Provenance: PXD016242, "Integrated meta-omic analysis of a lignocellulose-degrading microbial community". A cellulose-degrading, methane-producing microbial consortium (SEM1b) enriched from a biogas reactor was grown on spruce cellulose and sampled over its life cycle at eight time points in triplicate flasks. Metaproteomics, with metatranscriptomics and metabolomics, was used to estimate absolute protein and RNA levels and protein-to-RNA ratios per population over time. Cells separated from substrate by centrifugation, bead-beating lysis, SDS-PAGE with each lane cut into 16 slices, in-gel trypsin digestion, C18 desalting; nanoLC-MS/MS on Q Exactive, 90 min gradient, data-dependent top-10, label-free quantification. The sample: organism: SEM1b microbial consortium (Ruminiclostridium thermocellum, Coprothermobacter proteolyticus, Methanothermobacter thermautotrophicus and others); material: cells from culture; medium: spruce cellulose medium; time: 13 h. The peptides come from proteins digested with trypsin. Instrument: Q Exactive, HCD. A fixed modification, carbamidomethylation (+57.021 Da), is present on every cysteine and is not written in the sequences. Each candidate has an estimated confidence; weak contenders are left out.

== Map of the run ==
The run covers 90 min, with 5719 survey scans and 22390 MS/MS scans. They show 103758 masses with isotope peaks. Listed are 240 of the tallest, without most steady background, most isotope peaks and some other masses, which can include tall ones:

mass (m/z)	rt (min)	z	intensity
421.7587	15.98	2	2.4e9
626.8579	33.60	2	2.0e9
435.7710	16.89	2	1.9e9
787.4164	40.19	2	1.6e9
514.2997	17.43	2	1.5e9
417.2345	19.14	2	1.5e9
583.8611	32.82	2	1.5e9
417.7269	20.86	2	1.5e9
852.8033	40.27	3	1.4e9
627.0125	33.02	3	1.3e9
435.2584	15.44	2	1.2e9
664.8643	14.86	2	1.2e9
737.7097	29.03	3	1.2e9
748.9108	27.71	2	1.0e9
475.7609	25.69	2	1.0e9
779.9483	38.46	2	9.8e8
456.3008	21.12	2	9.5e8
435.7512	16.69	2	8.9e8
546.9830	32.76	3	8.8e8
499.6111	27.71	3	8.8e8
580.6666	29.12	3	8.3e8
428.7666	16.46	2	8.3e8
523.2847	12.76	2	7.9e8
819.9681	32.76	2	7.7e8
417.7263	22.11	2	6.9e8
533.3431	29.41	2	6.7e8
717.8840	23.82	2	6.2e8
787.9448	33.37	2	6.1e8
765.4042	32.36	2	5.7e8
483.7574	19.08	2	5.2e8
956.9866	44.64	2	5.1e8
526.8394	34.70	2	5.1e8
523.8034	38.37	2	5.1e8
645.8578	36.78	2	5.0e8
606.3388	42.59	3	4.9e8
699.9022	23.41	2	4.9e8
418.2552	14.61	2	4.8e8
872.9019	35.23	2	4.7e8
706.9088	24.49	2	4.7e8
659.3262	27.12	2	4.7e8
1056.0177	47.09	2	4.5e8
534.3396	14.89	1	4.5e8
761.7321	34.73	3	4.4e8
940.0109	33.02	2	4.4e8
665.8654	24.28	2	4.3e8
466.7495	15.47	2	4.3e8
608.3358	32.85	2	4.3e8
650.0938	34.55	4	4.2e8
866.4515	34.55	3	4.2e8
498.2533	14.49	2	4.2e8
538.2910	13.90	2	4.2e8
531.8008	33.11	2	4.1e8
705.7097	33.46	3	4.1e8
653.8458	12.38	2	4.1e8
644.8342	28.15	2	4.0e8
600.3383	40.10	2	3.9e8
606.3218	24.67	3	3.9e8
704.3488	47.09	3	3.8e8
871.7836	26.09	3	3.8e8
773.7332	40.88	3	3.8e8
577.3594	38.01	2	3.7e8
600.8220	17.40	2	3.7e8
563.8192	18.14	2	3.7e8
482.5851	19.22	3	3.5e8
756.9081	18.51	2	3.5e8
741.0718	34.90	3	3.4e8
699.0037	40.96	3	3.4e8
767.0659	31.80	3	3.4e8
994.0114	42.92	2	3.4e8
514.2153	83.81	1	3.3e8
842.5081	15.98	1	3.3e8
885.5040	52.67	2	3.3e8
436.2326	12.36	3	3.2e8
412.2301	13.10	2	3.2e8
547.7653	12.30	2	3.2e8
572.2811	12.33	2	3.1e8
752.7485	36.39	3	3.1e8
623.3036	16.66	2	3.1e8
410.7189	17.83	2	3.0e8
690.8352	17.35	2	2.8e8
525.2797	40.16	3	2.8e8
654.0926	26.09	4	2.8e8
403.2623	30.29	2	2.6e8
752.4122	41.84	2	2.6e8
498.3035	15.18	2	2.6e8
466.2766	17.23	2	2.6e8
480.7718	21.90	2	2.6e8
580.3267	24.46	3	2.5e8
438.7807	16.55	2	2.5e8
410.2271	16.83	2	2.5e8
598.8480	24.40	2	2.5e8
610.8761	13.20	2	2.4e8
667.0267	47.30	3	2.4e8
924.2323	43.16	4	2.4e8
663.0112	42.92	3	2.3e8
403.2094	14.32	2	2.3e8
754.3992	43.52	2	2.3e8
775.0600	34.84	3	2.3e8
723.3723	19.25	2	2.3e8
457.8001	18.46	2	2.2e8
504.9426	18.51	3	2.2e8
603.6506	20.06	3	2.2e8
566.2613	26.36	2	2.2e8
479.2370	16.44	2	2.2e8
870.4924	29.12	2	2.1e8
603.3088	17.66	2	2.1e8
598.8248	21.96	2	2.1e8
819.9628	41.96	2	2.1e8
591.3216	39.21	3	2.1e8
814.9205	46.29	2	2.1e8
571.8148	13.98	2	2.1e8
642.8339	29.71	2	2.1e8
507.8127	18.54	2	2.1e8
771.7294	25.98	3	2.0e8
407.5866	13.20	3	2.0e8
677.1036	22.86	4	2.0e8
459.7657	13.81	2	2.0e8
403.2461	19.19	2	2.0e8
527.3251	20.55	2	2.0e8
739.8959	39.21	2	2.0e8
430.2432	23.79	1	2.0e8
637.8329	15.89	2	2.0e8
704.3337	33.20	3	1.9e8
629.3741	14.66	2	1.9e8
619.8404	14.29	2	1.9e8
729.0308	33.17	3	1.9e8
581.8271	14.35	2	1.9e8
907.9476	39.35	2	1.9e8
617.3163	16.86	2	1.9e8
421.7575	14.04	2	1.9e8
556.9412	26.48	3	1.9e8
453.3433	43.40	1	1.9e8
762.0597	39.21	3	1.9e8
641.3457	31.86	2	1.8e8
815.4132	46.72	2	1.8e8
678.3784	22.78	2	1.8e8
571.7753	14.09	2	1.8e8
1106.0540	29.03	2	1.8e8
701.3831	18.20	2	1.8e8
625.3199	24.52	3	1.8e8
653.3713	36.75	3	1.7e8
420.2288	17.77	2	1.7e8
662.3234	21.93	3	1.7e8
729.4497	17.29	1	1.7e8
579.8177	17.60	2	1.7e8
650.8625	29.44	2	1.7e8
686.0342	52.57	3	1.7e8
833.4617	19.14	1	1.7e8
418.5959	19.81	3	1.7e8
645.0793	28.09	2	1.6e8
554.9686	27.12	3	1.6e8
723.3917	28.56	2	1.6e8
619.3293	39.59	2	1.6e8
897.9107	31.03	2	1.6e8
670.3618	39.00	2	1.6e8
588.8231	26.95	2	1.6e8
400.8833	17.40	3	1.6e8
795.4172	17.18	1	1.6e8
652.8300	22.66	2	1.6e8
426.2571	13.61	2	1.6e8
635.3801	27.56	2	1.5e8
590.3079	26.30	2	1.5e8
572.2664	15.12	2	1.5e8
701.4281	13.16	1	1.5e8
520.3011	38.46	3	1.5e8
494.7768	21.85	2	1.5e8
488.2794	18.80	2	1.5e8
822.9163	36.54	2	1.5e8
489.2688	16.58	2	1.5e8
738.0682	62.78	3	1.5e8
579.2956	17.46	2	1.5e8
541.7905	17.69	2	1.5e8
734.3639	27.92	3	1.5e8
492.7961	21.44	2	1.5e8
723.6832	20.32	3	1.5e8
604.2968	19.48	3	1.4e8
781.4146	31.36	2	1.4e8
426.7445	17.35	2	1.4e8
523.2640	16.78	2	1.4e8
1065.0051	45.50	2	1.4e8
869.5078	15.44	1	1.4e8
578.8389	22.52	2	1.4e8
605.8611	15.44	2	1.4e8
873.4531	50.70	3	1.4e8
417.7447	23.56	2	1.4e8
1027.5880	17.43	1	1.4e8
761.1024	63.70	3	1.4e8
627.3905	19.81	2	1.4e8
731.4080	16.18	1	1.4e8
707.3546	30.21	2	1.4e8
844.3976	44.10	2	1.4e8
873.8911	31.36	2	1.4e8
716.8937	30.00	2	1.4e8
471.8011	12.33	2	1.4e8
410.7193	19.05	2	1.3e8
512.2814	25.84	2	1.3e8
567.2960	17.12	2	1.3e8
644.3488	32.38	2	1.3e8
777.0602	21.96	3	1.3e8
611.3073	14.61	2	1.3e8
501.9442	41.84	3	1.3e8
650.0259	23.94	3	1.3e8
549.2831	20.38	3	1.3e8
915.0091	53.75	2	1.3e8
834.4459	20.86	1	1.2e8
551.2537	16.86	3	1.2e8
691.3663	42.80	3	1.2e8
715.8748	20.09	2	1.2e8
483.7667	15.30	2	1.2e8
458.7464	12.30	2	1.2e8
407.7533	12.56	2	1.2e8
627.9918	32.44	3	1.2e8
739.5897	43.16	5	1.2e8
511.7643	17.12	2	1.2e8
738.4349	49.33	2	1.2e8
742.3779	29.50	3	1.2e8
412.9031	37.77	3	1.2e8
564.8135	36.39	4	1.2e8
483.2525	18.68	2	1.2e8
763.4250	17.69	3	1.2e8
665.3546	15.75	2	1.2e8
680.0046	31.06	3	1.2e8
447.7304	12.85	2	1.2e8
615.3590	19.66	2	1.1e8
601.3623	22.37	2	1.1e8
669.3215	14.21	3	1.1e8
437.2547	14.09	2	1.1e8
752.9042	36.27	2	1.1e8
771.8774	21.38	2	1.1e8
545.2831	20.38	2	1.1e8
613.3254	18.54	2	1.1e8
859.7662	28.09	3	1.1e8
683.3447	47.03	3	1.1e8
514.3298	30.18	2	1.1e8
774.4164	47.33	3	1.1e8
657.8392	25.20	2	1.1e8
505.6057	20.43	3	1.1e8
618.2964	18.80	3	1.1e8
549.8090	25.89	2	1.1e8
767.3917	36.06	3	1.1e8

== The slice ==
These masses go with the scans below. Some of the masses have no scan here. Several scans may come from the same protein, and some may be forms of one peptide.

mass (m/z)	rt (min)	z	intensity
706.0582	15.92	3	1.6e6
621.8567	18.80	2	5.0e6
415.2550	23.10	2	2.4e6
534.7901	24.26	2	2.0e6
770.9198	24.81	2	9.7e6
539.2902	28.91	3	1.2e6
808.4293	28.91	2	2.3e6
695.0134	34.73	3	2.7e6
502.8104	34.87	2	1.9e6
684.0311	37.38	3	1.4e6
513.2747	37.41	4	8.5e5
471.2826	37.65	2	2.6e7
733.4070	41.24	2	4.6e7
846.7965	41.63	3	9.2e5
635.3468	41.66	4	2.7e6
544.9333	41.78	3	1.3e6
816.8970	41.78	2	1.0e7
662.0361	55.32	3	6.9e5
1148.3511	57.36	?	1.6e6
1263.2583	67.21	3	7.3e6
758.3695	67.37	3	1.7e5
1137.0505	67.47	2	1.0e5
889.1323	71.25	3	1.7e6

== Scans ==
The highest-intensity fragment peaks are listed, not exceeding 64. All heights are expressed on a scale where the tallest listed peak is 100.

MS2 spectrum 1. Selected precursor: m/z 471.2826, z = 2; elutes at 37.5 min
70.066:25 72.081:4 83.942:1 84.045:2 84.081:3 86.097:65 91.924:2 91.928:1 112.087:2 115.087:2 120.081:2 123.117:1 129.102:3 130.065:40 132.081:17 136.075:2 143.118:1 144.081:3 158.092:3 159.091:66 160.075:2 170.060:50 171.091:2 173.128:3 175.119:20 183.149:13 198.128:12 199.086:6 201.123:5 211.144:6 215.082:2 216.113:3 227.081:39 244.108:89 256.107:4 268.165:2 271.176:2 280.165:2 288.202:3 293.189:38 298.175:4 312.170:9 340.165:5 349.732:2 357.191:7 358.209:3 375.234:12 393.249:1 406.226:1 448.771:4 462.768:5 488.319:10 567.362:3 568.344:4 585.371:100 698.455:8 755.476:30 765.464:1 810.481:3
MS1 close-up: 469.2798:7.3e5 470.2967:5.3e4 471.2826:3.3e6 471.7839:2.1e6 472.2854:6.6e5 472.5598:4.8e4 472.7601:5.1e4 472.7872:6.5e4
Assignments:
  175.12 y(1)
  288.20 y(2)
  375.23 y(3)
  488.32 y(4)
  585.37 y(5)
  293.19 y(5)++
  698.46 y(6)
  349.73 y(6)++
  755.48 y(7)
  244.11 b(2)
  357.19 b(3)
  158.09 y(1)-NH3
  271.18 y(2)-NH3
  358.21 y(3)-NH3
  567.36 y(5)-H2O
  568.34 y(5)-NH3
  216.11 a(2)
  462.77 precursor-NH3++
  173.13 internal IS-CO
  183.15 internal LP-CO
  201.12 internal IS
  211.14 internal LP
  268.17 internal GLP
  280.17 internal PIS-H2O
  298.18 internal PIS
  70.07 imm P
  86.10 imm L/I
  112.09 imm R-NH3
  159.09 imm W
Ranked matches:
1) WGLPISLR (prob. 99%)
From: NADH-dependent butanol dehydrogenase a (Bdh i) (COPRO5265_1098, B5Y9G2, Coprothermobacter proteolyticus)

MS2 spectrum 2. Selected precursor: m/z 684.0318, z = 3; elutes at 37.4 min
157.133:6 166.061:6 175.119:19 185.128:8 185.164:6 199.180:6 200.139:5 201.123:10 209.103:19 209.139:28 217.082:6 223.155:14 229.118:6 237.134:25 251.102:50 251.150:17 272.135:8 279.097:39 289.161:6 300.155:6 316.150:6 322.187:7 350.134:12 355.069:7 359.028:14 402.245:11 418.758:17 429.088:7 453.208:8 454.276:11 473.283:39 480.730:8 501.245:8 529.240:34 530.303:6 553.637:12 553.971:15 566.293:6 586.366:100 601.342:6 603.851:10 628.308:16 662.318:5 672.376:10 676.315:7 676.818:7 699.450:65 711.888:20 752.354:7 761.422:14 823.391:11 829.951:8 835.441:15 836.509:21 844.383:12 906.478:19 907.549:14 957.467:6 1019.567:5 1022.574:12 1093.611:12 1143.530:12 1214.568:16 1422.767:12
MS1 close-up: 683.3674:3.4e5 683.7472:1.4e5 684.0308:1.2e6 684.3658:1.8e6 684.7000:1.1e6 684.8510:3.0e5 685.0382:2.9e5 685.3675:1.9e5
Assignments:
  175.12 y(1)
  289.16 y(2)
  402.25 y(3)
  473.28 y(4)
  586.37 y(5)
  699.45 y(6)
  836.51 y(7)
  418.76 y(7)++
  907.55 y(8)
  454.28 y(8)++
  1022.57 y(9)
  1093.61 y(10)
  603.85 y(11)++
  1422.77 y(13)
  711.89 y(13)++
  761.42 y(14)++
  829.95 y(15)++
  553.64 y(15)+++
  279.10 b(2)
  529.24 b(4)
  628.31 b(5)
  844.38 b(7)
  957.47 b(8)
  1143.53 b(10)
  1214.57 b(11)
  676.32 b(12)++
  272.14 y(2)-NH3
  251.10 a(2)
  501.25 a(4)
  157.13 internal LA-CO
  185.13 internal LA
  201.12 internal VT
  209.10 internal AH
  209.14 internal HV-CO
  217.08 internal TD
  223.16 internal IH-CO
  229.12 internal DL
  237.13 internal HV
  251.15 internal IH
  300.16 internal DLA
  316.15 internal VTD
  322.19 internal AHI
  453.21 internal HVTD
  553.97 y(15)+++ isotope
  676.82 b(12)++ isotope
Ranked matches:
1) DYIHVTDLADAHILALNR (prob. 99%)
From: UDP-glucose 4-epimerase (galE, L7VM12, Thermoclostridium stercorarium)

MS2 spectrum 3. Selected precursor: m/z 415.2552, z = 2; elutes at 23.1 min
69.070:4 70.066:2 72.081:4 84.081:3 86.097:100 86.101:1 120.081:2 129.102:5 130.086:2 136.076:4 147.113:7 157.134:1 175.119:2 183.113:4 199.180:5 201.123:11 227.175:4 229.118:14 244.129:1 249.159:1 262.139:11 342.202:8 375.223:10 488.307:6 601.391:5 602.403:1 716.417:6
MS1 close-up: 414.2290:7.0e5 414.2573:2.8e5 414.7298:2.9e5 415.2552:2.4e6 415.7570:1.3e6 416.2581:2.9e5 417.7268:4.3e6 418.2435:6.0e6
Assignments:
  147.11 y(1)
  262.14 y(2)
  375.22 y(3)
  488.31 y(4)
  716.42 y(6)
  227.18 b(2)
  342.20 b(3)
  129.10 y(1)-H2O
  130.09 y(1)-NH3
  244.13 y(2)-H2O
  199.18 a(2)
  201.12 internal ID-CO
  229.12 internal ID
  84.08 imm K-NH3
  86.10 imm L/I
Ranked matches:
1) IIDLIDK (prob. 20%)
2) ILDIIDK (prob. 20%)
3) LLDILDK (prob. 20%)
4) ILDLIDK (prob. 20%)
5) something unlisted (prob. 20%)
Leucine and isoleucine cannot be told apart here.
From: Large ribosomal subunit protein eL14 (rpl14e, O26139, Methanothermobacter thermautotrophicus), if the peptide is right

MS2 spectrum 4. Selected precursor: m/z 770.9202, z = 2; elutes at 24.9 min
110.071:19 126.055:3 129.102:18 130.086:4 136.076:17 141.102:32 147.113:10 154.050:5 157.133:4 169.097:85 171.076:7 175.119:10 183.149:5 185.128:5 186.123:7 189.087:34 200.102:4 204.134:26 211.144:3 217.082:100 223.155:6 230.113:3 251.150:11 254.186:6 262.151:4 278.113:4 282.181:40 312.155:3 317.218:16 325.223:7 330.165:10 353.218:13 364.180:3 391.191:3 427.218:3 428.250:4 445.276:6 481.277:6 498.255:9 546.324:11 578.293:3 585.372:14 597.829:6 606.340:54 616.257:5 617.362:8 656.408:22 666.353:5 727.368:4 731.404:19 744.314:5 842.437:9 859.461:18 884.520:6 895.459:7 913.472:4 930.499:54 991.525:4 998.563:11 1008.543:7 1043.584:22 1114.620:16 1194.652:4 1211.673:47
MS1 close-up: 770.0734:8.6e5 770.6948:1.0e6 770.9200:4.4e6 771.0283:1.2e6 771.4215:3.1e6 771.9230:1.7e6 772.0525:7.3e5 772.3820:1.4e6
Assignments:
  147.11 y(1)
  204.13 y(2)
  317.22 y(3)
  445.28 y(4)
  546.32 y(5)
  617.36 y(6)
  731.40 y(7)
  859.46 y(8)
  930.50 y(9)
  1043.58 y(10)
  1114.62 y(11)
  1211.67 y(12)
  606.34 y(12)++
  217.08 b(2)
  330.17 b(3)
  427.22 b(4)
  498.26 b(5)
  129.10 y(1)-H2O
  130.09 y(1)-NH3
  186.12 y(2)-H2O
  428.25 y(4)-NH3
  842.44 y(8)-NH3
  913.47 y(9)-NH3
  1194.65 y(12)-NH3
  597.83 y(12)-NH3++
  312.16 b(3)-H2O
  189.09 a(2)
  141.10 internal PA-CO
  157.13 internal AI-CO
  169.10 internal PA
  183.15 internal IP-CO
  185.13 internal AI
  200.10 internal AQ
  211.14 internal IP
  230.11 internal TQ
  282.18 internal IPA
  353.22 internal PAIA
  481.28 internal PAIAQ
Ranked matches:
1) SEIPAIAQNATQLGK (prob. 99%)
From: NADH-dependent butanol dehydrogenase a (Bdh i) (COPRO5265_1098, B5Y9G2, Coprothermobacter proteolyticus)

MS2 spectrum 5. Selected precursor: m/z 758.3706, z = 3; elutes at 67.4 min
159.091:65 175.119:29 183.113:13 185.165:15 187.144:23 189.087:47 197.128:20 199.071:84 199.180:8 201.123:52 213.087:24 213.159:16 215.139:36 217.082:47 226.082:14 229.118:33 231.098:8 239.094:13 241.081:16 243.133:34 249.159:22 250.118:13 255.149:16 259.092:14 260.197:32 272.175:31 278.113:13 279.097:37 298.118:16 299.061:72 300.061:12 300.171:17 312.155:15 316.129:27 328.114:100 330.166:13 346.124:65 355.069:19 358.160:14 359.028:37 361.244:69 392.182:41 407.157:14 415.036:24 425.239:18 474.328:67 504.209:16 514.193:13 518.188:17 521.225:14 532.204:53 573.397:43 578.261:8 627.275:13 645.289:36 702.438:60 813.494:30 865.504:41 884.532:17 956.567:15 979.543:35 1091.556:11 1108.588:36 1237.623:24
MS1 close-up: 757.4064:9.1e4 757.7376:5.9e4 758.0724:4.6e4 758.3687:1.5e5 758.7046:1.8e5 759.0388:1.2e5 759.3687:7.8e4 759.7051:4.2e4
Assignments:
  260.20 y(2)
  361.24 y(3)
  474.33 y(4)
  573.40 y(5)
  702.44 y(6)
  865.50 y(7)
  979.54 y(8)
  1108.59 y(9)
  1237.62 y(10)
  217.08 b(2)
  346.12 b(3)
  532.20 b(4)
  645.29 b(5)
  1091.56 y(9)-NH3
  199.07 b(2)-H2O
  328.11 b(3)-H2O
  514.19 b(4)-H2O
  627.28 b(5)-H2O
  189.09 a(2)
  504.21 a(4)
  185.17 internal VL-CO
  187.14 internal LT-CO
  197.13 internal LT-H2O
  201.12 internal DL-CO
  213.09 internal TE-H2O
  213.16 internal VL
  215.14 internal LT
  229.12 internal DL
  231.10 internal TE
  241.08 internal EE-H2O
  243.13 internal LE
  250.12 internal NY-CO
  259.09 internal EE
  272.18 internal WL-CO
  278.11 internal NY
  279.10 internal YD
  298.12 internal EW-H2O
  300.17 internal WL
  316.13 internal EW
  358.16 internal DLE
  392.18 internal LYD
  407.16 internal ENY
  521.23 internal YDLE
  578.26 internal WLYD
  159.09 imm W
Ranked matches:
1) DTEWLYDLEENYEVLTIK (prob. 99%)
From: SAF domain-containing protein (Cthe_0627, A3DD33, Acetivibrio thermocellus)

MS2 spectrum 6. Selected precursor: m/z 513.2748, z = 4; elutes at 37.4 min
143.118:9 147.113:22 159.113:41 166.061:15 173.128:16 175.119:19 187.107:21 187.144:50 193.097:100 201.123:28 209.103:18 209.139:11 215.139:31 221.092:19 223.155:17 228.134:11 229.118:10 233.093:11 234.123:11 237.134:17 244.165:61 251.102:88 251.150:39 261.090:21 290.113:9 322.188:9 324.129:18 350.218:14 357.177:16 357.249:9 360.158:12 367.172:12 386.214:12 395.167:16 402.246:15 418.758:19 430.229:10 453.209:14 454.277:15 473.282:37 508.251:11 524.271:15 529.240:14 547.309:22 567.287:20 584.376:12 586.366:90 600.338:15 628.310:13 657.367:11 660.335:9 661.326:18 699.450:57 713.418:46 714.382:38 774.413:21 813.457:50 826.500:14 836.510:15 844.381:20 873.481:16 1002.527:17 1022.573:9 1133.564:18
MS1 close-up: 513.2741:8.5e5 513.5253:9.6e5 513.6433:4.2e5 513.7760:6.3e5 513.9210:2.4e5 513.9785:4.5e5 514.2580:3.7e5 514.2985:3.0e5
Same neutral mass as scan 2, at another charge and at about the same time. Shared peaks include that scan's y(3), y(4), y(5), y(6), y(7), y(7)++, y(8)++ and y(9).
Assignments:
  175.12 y(1)
  402.25 y(3)
  473.28 y(4)
  586.37 y(5)
  699.45 y(6)
  836.51 y(7)
  418.76 y(7)++
  454.28 y(8)++
  1022.57 y(9)
  547.31 y(10)++
  529.24 b(4)
  628.31 b(5)
  844.38 b(7)
  261.09 b(2)-H2O
  251.10 a(2)
  322.19 internal AHI
  324.13 internal DAH
  350.22 internal IHV
  395.17 internal ADAH
  453.21 internal HVTD
Ranked matches:
1) DYIHVTDLADAHILALNR (prob. 99%)
From: UDP-glucose 4-epimerase (galE, L7VM12, Thermoclostridium stercorarium)

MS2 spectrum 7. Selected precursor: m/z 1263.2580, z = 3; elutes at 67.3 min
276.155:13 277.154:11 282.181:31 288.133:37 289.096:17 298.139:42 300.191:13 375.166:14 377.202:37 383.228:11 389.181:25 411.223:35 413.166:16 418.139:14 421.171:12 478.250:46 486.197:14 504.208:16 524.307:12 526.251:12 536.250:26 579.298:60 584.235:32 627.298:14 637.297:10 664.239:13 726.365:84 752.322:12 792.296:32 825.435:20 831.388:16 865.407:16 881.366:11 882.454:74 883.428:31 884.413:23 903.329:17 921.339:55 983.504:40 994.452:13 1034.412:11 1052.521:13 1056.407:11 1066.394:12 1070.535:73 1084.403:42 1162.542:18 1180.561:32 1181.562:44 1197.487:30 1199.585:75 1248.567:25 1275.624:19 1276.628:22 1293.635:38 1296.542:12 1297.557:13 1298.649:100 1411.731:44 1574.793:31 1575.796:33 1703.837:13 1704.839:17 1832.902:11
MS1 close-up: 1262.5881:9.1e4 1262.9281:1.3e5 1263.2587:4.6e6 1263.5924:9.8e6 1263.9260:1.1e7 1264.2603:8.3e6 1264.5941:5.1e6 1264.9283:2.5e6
Assignments: none made
Ranked matches: unknown

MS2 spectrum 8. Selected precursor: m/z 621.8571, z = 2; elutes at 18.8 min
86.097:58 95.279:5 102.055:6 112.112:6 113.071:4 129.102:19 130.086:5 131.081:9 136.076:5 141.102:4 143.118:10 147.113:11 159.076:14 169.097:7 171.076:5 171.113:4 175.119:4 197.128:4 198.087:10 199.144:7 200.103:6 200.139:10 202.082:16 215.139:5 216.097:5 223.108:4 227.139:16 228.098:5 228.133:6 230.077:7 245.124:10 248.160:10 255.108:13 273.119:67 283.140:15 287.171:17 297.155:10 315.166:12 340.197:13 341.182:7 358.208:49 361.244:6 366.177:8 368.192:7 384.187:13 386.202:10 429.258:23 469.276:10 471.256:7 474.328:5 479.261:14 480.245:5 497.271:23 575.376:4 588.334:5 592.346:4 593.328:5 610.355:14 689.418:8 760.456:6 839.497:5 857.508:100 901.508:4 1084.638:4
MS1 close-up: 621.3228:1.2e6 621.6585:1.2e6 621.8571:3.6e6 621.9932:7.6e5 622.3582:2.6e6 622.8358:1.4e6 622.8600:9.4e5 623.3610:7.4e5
Assignments:
  147.11 y(1)
  248.16 y(2)
  361.24 y(3)
  474.33 y(4)
  575.38 y(5)
  689.42 y(6)
  760.46 y(7)
  857.51 y(8)
  429.26 y(8)++
  1084.64 y(11)
  159.08 b(2)
  216.10 b(3)
  273.12 b(4)
  386.20 b(5)
  129.10 y(1)-H2O
  130.09 y(1)-NH3
  839.50 y(8)-H2O
  198.09 b(3)-H2O
  255.11 b(4)-H2O
  368.19 b(5)-H2O
  131.08 a(2)
  245.12 a(4)
  358.21 a(5)
  141.10 internal PA-CO
  143.12 internal GI-CO
  169.10 internal PA
  171.11 internal GI
  197.13 internal TL-H2O
  202.08 internal SGG
  215.14 internal TL
  228.13 internal GGI
  283.14 internal PAN
  315.17 internal SGGI
  384.19 internal PANT
  497.27 internal PANTL
  610.36 internal PANTLI
  86.10 imm L/I
Ranked matches:
1) ASGGIPANTLITK (prob. 99%)
From: SAF domain-containing protein (Cthe_0627, A3DD33, Acetivibrio thermocellus)

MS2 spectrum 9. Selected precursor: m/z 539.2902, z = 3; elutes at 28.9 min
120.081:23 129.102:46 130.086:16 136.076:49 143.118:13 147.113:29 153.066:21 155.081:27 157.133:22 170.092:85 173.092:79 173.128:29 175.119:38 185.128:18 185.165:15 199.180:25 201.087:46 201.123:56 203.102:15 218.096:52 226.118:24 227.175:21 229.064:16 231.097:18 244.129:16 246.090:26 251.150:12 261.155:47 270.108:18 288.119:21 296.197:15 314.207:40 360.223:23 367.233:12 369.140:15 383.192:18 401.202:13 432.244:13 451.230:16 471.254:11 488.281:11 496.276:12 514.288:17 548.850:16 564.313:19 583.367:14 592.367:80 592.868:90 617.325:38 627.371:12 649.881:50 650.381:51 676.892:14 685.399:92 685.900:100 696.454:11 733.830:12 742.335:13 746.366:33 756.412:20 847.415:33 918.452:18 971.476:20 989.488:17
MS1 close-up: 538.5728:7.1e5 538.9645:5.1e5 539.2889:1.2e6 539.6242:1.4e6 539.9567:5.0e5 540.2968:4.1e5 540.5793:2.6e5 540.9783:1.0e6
Assignments:
  147.11 y(1)
  261.16 y(2)
  360.22 y(3)
  488.28 y(4)
  617.33 y(5)
  746.37 y(6)
  847.42 y(7)
  918.45 y(8)
  989.49 y(9)
  201.09 b(2)
  288.12 b(3)
  401.20 b(4)
  514.29 b(5)
  627.37 b(6)
  129.10 y(1)-H2O
  130.09 y(1)-NH3
  244.13 y(2)-NH3
  471.25 y(4)-NH3
  971.48 y(9)-H2O
  270.11 b(3)-H2O
  383.19 b(4)-H2O
  496.28 b(5)-H2O
  173.09 a(2)
  296.20 internal SLL-H2O
  314.21 internal SLL
Ranked matches:
1) AESLLLAATEEQVNK (prob. 99%)
From: SAF domain-containing protein (Cthe_0627, A3DD33, Acetivibrio thermocellus)

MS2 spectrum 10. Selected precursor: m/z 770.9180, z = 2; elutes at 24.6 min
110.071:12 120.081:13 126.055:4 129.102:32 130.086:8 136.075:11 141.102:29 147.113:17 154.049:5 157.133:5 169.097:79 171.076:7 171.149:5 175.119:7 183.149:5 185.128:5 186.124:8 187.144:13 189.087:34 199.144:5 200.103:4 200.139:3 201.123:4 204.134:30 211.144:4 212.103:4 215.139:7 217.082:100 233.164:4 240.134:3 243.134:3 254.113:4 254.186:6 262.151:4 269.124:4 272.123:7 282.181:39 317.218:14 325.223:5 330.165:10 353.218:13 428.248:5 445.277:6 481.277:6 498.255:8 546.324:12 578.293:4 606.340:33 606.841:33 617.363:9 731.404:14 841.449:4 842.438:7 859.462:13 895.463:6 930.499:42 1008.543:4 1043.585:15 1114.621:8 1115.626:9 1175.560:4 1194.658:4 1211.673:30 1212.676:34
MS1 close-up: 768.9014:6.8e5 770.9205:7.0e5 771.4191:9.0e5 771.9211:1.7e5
Same precursor as scan 4 and at about the same time. Recurring here: that scan's y(6), y(7), y(8), y(9), y(10), y(11), y(12) and y(12)++.
Assignments:
  147.11 y(1)
  204.13 y(2)
  317.22 y(3)
  445.28 y(4)
  546.32 y(5)
  617.36 y(6)
  731.40 y(7)
  859.46 y(8)
  930.50 y(9)
  1043.59 y(10)
  1114.62 y(11)
  1211.67 y(12)
  606.34 y(12)++
  217.08 b(2)
  330.17 b(3)
  498.26 b(5)
  129.10 y(1)-H2O
  130.09 y(1)-NH3
  186.12 y(2)-H2O
  428.25 y(4)-NH3
  841.45 y(8)-H2O
  842.44 y(8)-NH3
  189.09 a(2)
  141.10 internal PA-CO
  157.13 internal AI-CO
  169.10 internal PA
  183.15 internal IP-CO
  185.13 internal AI
  200.10 internal AQ
  211.14 internal IP
  215.14 internal EI-CO
  243.13 internal EI
  282.18 internal IPA
  353.22 internal PAIA
  481.28 internal PAIAQ
  606.84 y(12)++ isotope
  1115.63 y(11) isotope
  1212.68 y(12) isotope
Ranked matches:
1) SEIPAIAQNATQLGK (prob. 99%)
From: NADH-dependent butanol dehydrogenase a (Bdh i) (COPRO5265_1098, B5Y9G2, Coprothermobacter proteolyticus)

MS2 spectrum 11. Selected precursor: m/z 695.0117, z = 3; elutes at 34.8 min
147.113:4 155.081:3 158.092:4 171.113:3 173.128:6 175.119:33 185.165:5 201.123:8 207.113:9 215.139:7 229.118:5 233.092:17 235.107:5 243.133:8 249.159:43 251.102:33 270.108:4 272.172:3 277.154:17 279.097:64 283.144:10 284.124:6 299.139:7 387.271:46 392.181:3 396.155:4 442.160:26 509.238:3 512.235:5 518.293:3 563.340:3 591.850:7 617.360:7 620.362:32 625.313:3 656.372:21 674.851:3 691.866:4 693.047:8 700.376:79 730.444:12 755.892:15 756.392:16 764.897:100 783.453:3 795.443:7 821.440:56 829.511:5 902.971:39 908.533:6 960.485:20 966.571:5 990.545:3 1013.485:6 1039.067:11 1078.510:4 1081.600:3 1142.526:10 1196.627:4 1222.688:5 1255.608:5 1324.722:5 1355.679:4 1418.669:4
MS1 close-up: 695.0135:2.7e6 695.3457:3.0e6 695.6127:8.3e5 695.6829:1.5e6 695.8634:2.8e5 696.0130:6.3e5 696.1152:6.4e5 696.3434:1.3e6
Assignments:
  175.12 y(1)
  387.27 y(3)
  656.37 y(6)
  563.34 y(10)++
  591.85 y(11)++
  620.36 y(12)++
  700.38 y(13)++
  764.90 y(14)++
  821.44 y(15)++
  902.97 y(16)++
  960.49 y(17)++
  279.10 b(2)
  442.16 b(3)
  158.09 y(1)-NH3
  795.44 y(7)-NH3
  908.53 y(8)-NH3
  1222.69 y(12)-NH3
  691.87 y(13)-NH3++
  755.89 y(14)-H2O++
  251.10 a(2)
  155.08 internal PG
  173.13 internal SI-CO
  201.12 internal SI
  215.14 internal LE-CO
  229.12 internal DL
  243.13 internal LE
  249.16 internal YL-CO
  270.11 internal PGD
  277.15 internal YL
  392.18 internal DYL
  756.39 y(14)-H2O++ isotope
Ranked matches:
1) YDYLECGGSILRPGDLVR (prob. 99%)
From: SAF domain-containing protein (Cthe_0627, A3DD33, Acetivibrio thermocellus)

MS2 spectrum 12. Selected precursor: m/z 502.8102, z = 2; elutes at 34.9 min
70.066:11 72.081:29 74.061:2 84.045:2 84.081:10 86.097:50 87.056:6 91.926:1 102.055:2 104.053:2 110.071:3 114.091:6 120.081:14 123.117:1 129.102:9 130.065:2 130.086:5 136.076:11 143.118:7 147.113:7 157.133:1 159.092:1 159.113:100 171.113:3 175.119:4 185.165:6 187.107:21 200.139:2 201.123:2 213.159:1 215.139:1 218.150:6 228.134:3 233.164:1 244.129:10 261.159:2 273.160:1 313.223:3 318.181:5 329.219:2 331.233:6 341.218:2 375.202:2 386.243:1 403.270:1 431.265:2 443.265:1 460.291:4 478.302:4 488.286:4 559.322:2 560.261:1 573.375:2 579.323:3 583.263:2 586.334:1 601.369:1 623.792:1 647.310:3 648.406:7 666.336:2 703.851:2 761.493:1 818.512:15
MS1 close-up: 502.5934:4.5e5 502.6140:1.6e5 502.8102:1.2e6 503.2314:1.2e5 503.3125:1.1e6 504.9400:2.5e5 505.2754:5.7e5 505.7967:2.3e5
Assignments:
  147.11 y(1)
  218.15 y(2)
  331.23 y(3)
  478.30 y(4)
  648.41 y(6)
  761.49 y(7)
  818.51 y(8)
  187.11 b(2)
  244.13 b(3)
  129.10 y(1)-H2O
  130.09 y(1)-NH3
  200.14 y(2)-H2O
  201.12 y(2)-NH3
  313.22 y(3)-H2O
  460.29 y(4)-H2O
  159.11 a(2)
  143.12 internal GL-CO
  171.11 internal GL
  228.13 internal GLG
  233.16 internal LF-CO
  261.16 internal LF
  318.18 internal GLF
  341.22 internal GLGL
  431.27 internal LGLF
  72.08 imm V
  84.08 imm K-NH3
  86.10 imm L/I
  120.08 imm F
Ranked matches:
1) SVGLGLFIAK (prob. 99%)
From: histidine kinase (COPRO5265_1150, B5Y9L1, Coprothermobacter proteolyticus)

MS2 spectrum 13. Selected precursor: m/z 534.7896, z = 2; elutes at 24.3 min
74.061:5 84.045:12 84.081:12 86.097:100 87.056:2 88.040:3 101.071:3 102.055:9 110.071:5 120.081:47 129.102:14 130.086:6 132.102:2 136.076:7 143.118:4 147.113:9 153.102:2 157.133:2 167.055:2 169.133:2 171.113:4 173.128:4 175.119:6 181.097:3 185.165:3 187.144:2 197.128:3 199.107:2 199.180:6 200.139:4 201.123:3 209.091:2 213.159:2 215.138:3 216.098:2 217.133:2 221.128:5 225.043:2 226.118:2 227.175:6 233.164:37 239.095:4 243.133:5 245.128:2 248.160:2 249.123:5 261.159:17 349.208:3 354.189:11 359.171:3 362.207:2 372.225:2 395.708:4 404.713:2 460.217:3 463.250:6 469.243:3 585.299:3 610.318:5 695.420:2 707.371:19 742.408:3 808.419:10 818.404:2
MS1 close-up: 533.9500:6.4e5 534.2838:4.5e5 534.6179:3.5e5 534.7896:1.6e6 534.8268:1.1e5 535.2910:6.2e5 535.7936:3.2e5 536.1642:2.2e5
Assignments:
  147.11 y(1)
  248.16 y(2)
  349.21 y(3)
  463.25 y(4)
  610.32 y(5)
  707.37 y(6)
  354.19 y(6)++
  808.42 y(7)
  404.71 y(7)++
  261.16 b(2)
  362.21 b(3)
  129.10 y(1)-H2O
  130.09 y(1)-NH3
  395.71 y(7)-H2O++
  469.24 y(8)-H2O++
  233.16 a(2)
  171.11 internal TP-CO
  181.10 internal TP-H2O
  199.11 internal TP
  216.10 internal NT
  217.13 internal PF-CO
  221.13 internal FT-CO
  245.13 internal PF
  249.12 internal FT
  359.17 internal PFN
  460.22 internal TPFN
  74.06 imm T
  84.08 imm K-NH3
  86.10 imm L/I
  87.06 imm N
  120.08 imm F
Ranked matches:
1) LFTPFNTTK (prob. 99%)
From: histidine kinase (COPRO5265_1150, B5Y9L1, Coprothermobacter proteolyticus)

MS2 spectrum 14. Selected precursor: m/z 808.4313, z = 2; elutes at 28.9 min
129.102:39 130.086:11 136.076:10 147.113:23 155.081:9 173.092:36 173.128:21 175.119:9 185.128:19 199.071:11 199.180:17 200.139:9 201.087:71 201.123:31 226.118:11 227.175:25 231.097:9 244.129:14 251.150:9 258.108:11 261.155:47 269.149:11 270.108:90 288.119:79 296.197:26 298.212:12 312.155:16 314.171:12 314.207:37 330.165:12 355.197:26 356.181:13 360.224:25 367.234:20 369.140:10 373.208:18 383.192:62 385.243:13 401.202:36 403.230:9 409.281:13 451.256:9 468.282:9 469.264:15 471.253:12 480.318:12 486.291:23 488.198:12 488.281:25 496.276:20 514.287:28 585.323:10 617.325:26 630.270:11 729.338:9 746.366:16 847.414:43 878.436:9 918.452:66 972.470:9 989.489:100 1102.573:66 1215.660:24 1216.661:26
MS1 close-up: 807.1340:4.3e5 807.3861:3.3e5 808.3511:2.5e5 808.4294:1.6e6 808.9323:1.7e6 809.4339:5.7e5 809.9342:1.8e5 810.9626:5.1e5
Same neutral mass as scan 9, in a different charge state and at about the same time. The peaks in common include scan 9's y(2), y(3), y(4), y(5), y(6), y(7), y(8) and y(9).
Assignments:
  147.11 y(1)
  261.16 y(2)
  360.22 y(3)
  488.28 y(4)
  617.33 y(5)
  746.37 y(6)
  847.41 y(7)
  918.45 y(8)
  989.49 y(9)
  1102.57 y(10)
  1215.66 y(11)
  201.09 b(2)
  288.12 b(3)
  401.20 b(4)
  514.29 b(5)
  129.10 y(1)-H2O
  130.09 y(1)-NH3
  244.13 y(2)-NH3
  471.25 y(4)-NH3
  729.34 y(6)-NH3
  972.47 y(9)-NH3
  270.11 b(3)-H2O
  383.19 b(4)-H2O
  496.28 b(5)-H2O
  173.09 a(2)
  373.21 a(4)
  486.29 a(5)
  173.13 internal SL-CO
  185.13 internal LA
  199.18 internal LL-CO
  201.12 internal SL
  227.18 internal LL
  231.10 internal TE
  258.11 internal EQ
  296.20 internal SLL-H2O
  298.21 internal LLA
  312.16 internal ESL-H2O
  314.21 internal SLL
  330.17 internal ESL
  488.20 internal TEEQ
  1216.66 y(11) isotope
Ranked matches:
1) AESLLLAATEEQVNK (prob. 99%)
From: SAF domain-containing protein (Cthe_0627, A3DD33, Acetivibrio thermocellus)

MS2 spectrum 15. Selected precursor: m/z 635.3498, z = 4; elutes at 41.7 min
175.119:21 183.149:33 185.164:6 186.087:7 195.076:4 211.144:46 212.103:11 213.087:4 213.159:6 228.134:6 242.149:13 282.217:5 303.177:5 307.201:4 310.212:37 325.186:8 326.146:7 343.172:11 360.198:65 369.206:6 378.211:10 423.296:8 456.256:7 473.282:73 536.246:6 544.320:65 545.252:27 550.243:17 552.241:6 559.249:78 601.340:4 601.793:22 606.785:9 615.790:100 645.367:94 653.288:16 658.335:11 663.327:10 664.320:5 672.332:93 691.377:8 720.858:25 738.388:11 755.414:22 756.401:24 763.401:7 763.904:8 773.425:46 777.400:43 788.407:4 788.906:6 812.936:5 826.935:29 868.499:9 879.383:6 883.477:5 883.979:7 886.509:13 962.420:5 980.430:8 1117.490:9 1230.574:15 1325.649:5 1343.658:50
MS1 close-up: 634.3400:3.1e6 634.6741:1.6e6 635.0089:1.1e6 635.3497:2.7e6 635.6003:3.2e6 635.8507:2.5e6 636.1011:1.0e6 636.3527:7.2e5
Assignments:
  175.12 y(1)
  303.18 y(2)
  360.20 y(3)
  473.28 y(4)
  544.32 y(5)
  645.37 y(6)
  773.43 y(7)
  886.51 y(8)
  552.24 b(5)
  653.29 b(6)
  879.38 b(8)
  980.43 b(9)
  1117.49 b(10)
  559.25 b(10)++
  1230.57 b(11)
  615.79 b(11)++
  1343.66 b(12)
  672.33 b(12)++
  720.86 b(13)++
  777.40 b(14)++
  826.94 b(15)++
  883.48 b(16)++
  343.17 y(3)-NH3
  456.26 y(4)-NH3
  755.41 y(7)-H2O
  756.40 y(7)-NH3
  378.21 y(7)-H2O++
  868.50 y(8)-H2O
  962.42 b(9)-H2O
  550.24 b(10)-H2O++
  606.79 b(11)-H2O++
  1325.65 b(12)-H2O
  663.33 b(12)-H2O++
  183.15 internal IP-CO
  185.16 internal IV-CO
  186.09 internal GQ
  211.14 internal IP
  213.16 internal IV
  242.15 internal LQ
  310.21 internal PIV
  423.30 internal IPIV
  691.38 internal PETHLI
  883.98 b(16)++ isotope
Ranked matches:
1) IGEDHTPETHLIPIVLQTALGQR (prob. 99%)
From: UDP-glucose 4-epimerase (galE, L7VM12, Thermoclostridium stercorarium)

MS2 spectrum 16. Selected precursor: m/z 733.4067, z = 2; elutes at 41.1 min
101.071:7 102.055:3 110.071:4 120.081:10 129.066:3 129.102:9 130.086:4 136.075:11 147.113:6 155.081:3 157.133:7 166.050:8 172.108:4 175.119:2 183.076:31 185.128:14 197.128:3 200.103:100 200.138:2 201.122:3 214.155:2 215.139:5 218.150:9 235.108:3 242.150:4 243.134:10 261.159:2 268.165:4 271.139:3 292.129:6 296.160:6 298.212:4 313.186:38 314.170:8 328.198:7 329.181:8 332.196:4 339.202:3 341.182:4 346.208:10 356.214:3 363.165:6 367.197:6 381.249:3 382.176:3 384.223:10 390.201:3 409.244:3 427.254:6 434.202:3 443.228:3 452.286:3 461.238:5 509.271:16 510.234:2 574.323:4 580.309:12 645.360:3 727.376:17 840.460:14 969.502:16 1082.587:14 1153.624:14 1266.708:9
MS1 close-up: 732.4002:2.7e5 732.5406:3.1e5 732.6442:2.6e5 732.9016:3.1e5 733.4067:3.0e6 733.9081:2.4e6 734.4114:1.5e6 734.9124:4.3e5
Assignments: none made
Ranked matches: unknown

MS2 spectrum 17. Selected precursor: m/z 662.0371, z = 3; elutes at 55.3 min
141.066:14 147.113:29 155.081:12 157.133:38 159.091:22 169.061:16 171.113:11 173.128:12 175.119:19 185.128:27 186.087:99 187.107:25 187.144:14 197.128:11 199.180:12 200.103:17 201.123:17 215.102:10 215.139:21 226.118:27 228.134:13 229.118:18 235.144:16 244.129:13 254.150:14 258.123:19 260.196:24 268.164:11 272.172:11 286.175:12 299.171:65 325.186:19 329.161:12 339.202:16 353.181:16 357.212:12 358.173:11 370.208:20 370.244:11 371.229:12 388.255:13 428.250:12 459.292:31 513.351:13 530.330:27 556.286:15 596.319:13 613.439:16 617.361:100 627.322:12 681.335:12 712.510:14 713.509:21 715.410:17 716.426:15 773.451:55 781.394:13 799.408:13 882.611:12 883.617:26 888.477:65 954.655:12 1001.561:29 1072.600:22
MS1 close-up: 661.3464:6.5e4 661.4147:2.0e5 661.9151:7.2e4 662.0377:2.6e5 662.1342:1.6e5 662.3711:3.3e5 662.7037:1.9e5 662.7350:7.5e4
Assignments:
  147.11 y(1)
  260.20 y(2)
  388.26 y(3)
  459.29 y(4)
  530.33 y(5)
  617.36 y(6)
  716.43 y(7)
  773.45 y(8)
  888.48 y(9)
  1001.56 y(10)
  1072.60 y(11)
  186.09 b(2)
  299.17 b(3)
  370.21 b(4)
  556.29 b(5)
  627.32 b(6)
  799.41 b(8)
  370.24 y(3)-H2O
  371.23 y(3)-NH3
  169.06 b(2)-NH3
  353.18 b(4)-NH3
  681.34 b(7)-NH3
  781.39 b(8)-H2O
  157.13 internal LA-CO
  185.13 internal LA
  187.11 internal VS
  187.14 internal TL-CO
  197.13 internal TL-H2O
  200.10 internal AQ
  201.12 internal LN(+0.98)-CO
  215.14 internal TL
  226.12 internal AAT-H2O
  228.13 internal NL
  229.12 internal LN(+0.98)
  244.13 internal AAT
  258.12 internal AW
  268.16 internal ATL-H2O
  286.18 internal ATL
  329.16 internal AWA
  357.21 internal AATL
  358.17 internal SAAQ
  159.09 imm W
Ranked matches:
1) ANLAWAATLALN(+0.98)GVSAAQLK (prob. 99%)
From: NADH-dependent butanol dehydrogenase a (Bdh i) (COPRO5265_1098, B5Y9G2, Coprothermobacter proteolyticus)

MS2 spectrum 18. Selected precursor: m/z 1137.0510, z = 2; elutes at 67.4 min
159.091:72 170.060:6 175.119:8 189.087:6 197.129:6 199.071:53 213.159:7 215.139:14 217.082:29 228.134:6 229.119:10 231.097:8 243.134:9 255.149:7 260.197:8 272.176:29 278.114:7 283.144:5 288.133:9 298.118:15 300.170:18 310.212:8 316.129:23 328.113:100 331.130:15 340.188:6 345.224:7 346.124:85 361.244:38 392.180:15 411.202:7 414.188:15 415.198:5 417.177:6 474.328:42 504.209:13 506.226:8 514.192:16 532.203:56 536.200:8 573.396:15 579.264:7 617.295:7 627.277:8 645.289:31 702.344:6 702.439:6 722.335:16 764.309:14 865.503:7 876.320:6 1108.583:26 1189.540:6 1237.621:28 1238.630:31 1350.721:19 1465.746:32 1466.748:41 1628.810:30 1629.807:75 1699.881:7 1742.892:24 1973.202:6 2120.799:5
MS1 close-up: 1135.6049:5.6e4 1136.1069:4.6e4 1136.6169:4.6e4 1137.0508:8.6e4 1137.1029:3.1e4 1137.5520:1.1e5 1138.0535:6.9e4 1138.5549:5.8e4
Same neutral mass as scan 5, at another charge and at about the same time. The peaks in common include that scan's y(2), y(3), y(4), y(5), y(6), y(7), y(9) and y(10).
Assignments:
  260.20 y(2)
  361.24 y(3)
  474.33 y(4)
  573.40 y(5)
  702.44 y(6)
  865.50 y(7)
  1108.58 y(9)
  1237.62 y(10)
  1350.72 y(11)
  1465.75 y(12)
  1628.81 y(13)
  217.08 b(2)
  346.12 b(3)
  532.20 b(4)
  645.29 b(5)
  199.07 b(2)-H2O
  328.11 b(3)-H2O
  514.19 b(4)-H2O
  627.28 b(5)-H2O
  189.09 a(2)
  504.21 a(4)
  617.30 a(5)
  197.13 internal LT-H2O
  213.16 internal VL
  215.14 internal LT
  229.12 internal DL
  231.10 internal TE
  243.13 internal LE
  272.18 internal WL-CO
  278.11 internal NY
  288.13 internal EW-CO
  298.12 internal EW-H2O
  300.17 internal WL
  316.13 internal EW
  392.18 internal LYD
  417.18 internal TEW
  506.23 internal NYEV
  536.20 internal EENY
  159.09 imm W
  1238.63 y(10) isotope
  1466.75 y(12) isotope
Ranked matches:
1) DTEWLYDLEENYEVLTIK (prob. 99%)
From: SAF domain-containing protein (Cthe_0627, A3DD33, Acetivibrio thermocellus)

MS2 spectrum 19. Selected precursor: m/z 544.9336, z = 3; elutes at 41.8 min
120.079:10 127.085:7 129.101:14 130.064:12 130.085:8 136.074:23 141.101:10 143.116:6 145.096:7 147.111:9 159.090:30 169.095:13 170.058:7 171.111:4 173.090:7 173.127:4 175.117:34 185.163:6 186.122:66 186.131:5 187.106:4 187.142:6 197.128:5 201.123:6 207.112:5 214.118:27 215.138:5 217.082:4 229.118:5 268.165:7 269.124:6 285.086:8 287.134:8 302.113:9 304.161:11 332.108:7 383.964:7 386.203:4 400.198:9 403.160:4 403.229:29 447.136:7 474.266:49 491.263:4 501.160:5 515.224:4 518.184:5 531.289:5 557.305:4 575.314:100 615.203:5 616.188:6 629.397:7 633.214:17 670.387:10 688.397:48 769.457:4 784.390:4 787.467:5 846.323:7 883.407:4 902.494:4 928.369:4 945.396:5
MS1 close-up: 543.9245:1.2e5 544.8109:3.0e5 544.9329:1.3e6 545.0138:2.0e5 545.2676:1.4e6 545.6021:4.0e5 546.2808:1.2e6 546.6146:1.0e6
Assignments:
  175.12 y(1)
  304.16 y(2)
  403.23 y(3)
  474.27 y(4)
  575.31 y(5)
  688.40 y(6)
  787.47 y(7)
  902.49 y(8)
  214.12 b(2)
  400.20 b(3)
  515.22 b(4)
  846.32 b(7)
  945.40 b(8)
  287.13 y(2)-NH3
  386.20 y(3)-NH3
  557.31 y(5)-H2O
  670.39 y(6)-H2O
  769.46 y(7)-H2O
  928.37 b(8)-NH3
  186.12 a(2)
  143.12 internal AV-CO
  145.10 internal TA-CO
  171.11 internal AV
  173.09 internal TA
  187.14 internal LT-CO
  197.13 internal LT-H2O
  201.12 internal VE-CO
  215.14 internal LT
  217.08 internal DT
  229.12 internal VE
  302.11 internal WD
  332.11 internal DTD
  403.16 internal WDT
  447.14 internal DTDD
  518.18 internal WDTD
  159.09 imm W
Ranked matches:
1) NVWDTDDVLTAVER (prob. 99%)
From: NADH-dependent butanol dehydrogenase a (Bdh i) (COPRO5265_1098, B5Y9G2, Coprothermobacter proteolyticus)

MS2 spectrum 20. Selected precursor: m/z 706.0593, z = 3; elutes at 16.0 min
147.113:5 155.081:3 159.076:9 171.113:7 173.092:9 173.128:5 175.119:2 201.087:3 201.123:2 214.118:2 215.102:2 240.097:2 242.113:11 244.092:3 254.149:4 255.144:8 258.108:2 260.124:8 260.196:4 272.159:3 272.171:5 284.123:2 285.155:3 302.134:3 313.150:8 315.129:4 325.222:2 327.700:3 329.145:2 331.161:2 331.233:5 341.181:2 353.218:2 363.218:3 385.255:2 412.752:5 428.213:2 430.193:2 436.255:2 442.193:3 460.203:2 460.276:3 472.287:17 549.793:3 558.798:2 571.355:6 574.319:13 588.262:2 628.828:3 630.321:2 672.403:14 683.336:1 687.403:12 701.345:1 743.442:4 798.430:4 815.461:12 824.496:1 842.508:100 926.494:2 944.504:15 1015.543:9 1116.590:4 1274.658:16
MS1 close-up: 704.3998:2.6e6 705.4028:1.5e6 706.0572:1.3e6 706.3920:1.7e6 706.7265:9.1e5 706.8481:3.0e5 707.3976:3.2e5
Assignments: none made
Ranked matches: not identified

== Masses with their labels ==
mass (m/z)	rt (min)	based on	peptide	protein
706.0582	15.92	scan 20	unknown	-
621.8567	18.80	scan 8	ASGGIPANTLITK	SAF domain-containing protein (A3DD33)
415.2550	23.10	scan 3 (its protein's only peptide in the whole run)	IIDLIDK (only a guess)	rpl14e, if the peptide is right (rests on one peptide)
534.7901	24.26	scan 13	LFTPFNTTK	histidine kinase (B5Y9L1)
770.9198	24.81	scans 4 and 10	SEIPAIAQNATQLGK	NADH-dependent butanol dehydrogenase a (Bdh i) (B5Y9G2)
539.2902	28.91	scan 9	AESLLLAATEEQVNK	SAF domain-containing protein (A3DD33)
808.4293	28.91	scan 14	AESLLLAATEEQVNK	SAF domain-containing protein (A3DD33)
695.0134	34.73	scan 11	YDYLECGGSILRPGDLVR	SAF domain-containing protein (A3DD33)
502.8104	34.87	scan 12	SVGLGLFIAK	histidine kinase (B5Y9L1)
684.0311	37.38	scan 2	DYIHVTDLADAHILALNR	galE
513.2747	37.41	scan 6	DYIHVTDLADAHILALNR	galE
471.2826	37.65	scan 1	WGLPISLR	NADH-dependent butanol dehydrogenase a (Bdh i) (B5Y9G2)
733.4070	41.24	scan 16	unknown	-
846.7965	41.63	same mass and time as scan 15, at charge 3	IGEDHTPETHLIPIVLQTALGQR	galE
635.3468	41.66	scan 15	IGEDHTPETHLIPIVLQTALGQR	galE
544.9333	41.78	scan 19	NVWDTDDVLTAVER	NADH-dependent butanol dehydrogenase a (Bdh i) (B5Y9G2)
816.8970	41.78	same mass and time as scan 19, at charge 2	NVWDTDDVLTAVER	NADH-dependent butanol dehydrogenase a (Bdh i) (B5Y9G2)
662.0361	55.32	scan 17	ANLAWAATLALN(+0.98)GVSAAQLK	NADH-dependent butanol dehydrogenase a (Bdh i) (B5Y9G2)
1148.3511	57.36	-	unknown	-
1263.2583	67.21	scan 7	unknown	-
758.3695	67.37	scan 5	DTEWLYDLEENYEVLTIK	SAF domain-containing protein (A3DD33)
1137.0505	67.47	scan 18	DTEWLYDLEENYEVLTIK	SAF domain-containing protein (A3DD33)
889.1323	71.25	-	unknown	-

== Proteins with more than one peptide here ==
- Scans 1, 4, 10, 17 and 19: 4 peptides of NADH-dependent butanol dehydrogenase a (Bdh i) (COPRO5265_1098, B5Y9G2, Coprothermobacter proteolyticus). These scans cover residues 241-260, 310-323, 331-338 and 345-359 of its 379 residues.
- Scans 2, 6 and 15: 2 peptides of UDP-glucose 4-epimerase (galE, L7VM12, Thermoclostridium stercorarium). These scans cover residues 179-201 and 221-238 of its 328 residues.
- Scans 5, 8, 9, 11, 14 and 18: 4 peptides of SAF domain-containing protein (Cthe_0627, A3DD33, Acetivibrio thermocellus). These scans cover residues 54-66, 119-154 and 230-244 of its 291 residues.
- Scans 12 and 13: 2 peptides of histidine kinase (COPRO5265_1150, B5Y9L1, Coprothermobacter proteolyticus). These scans cover residues 240-258 of its 290 residues.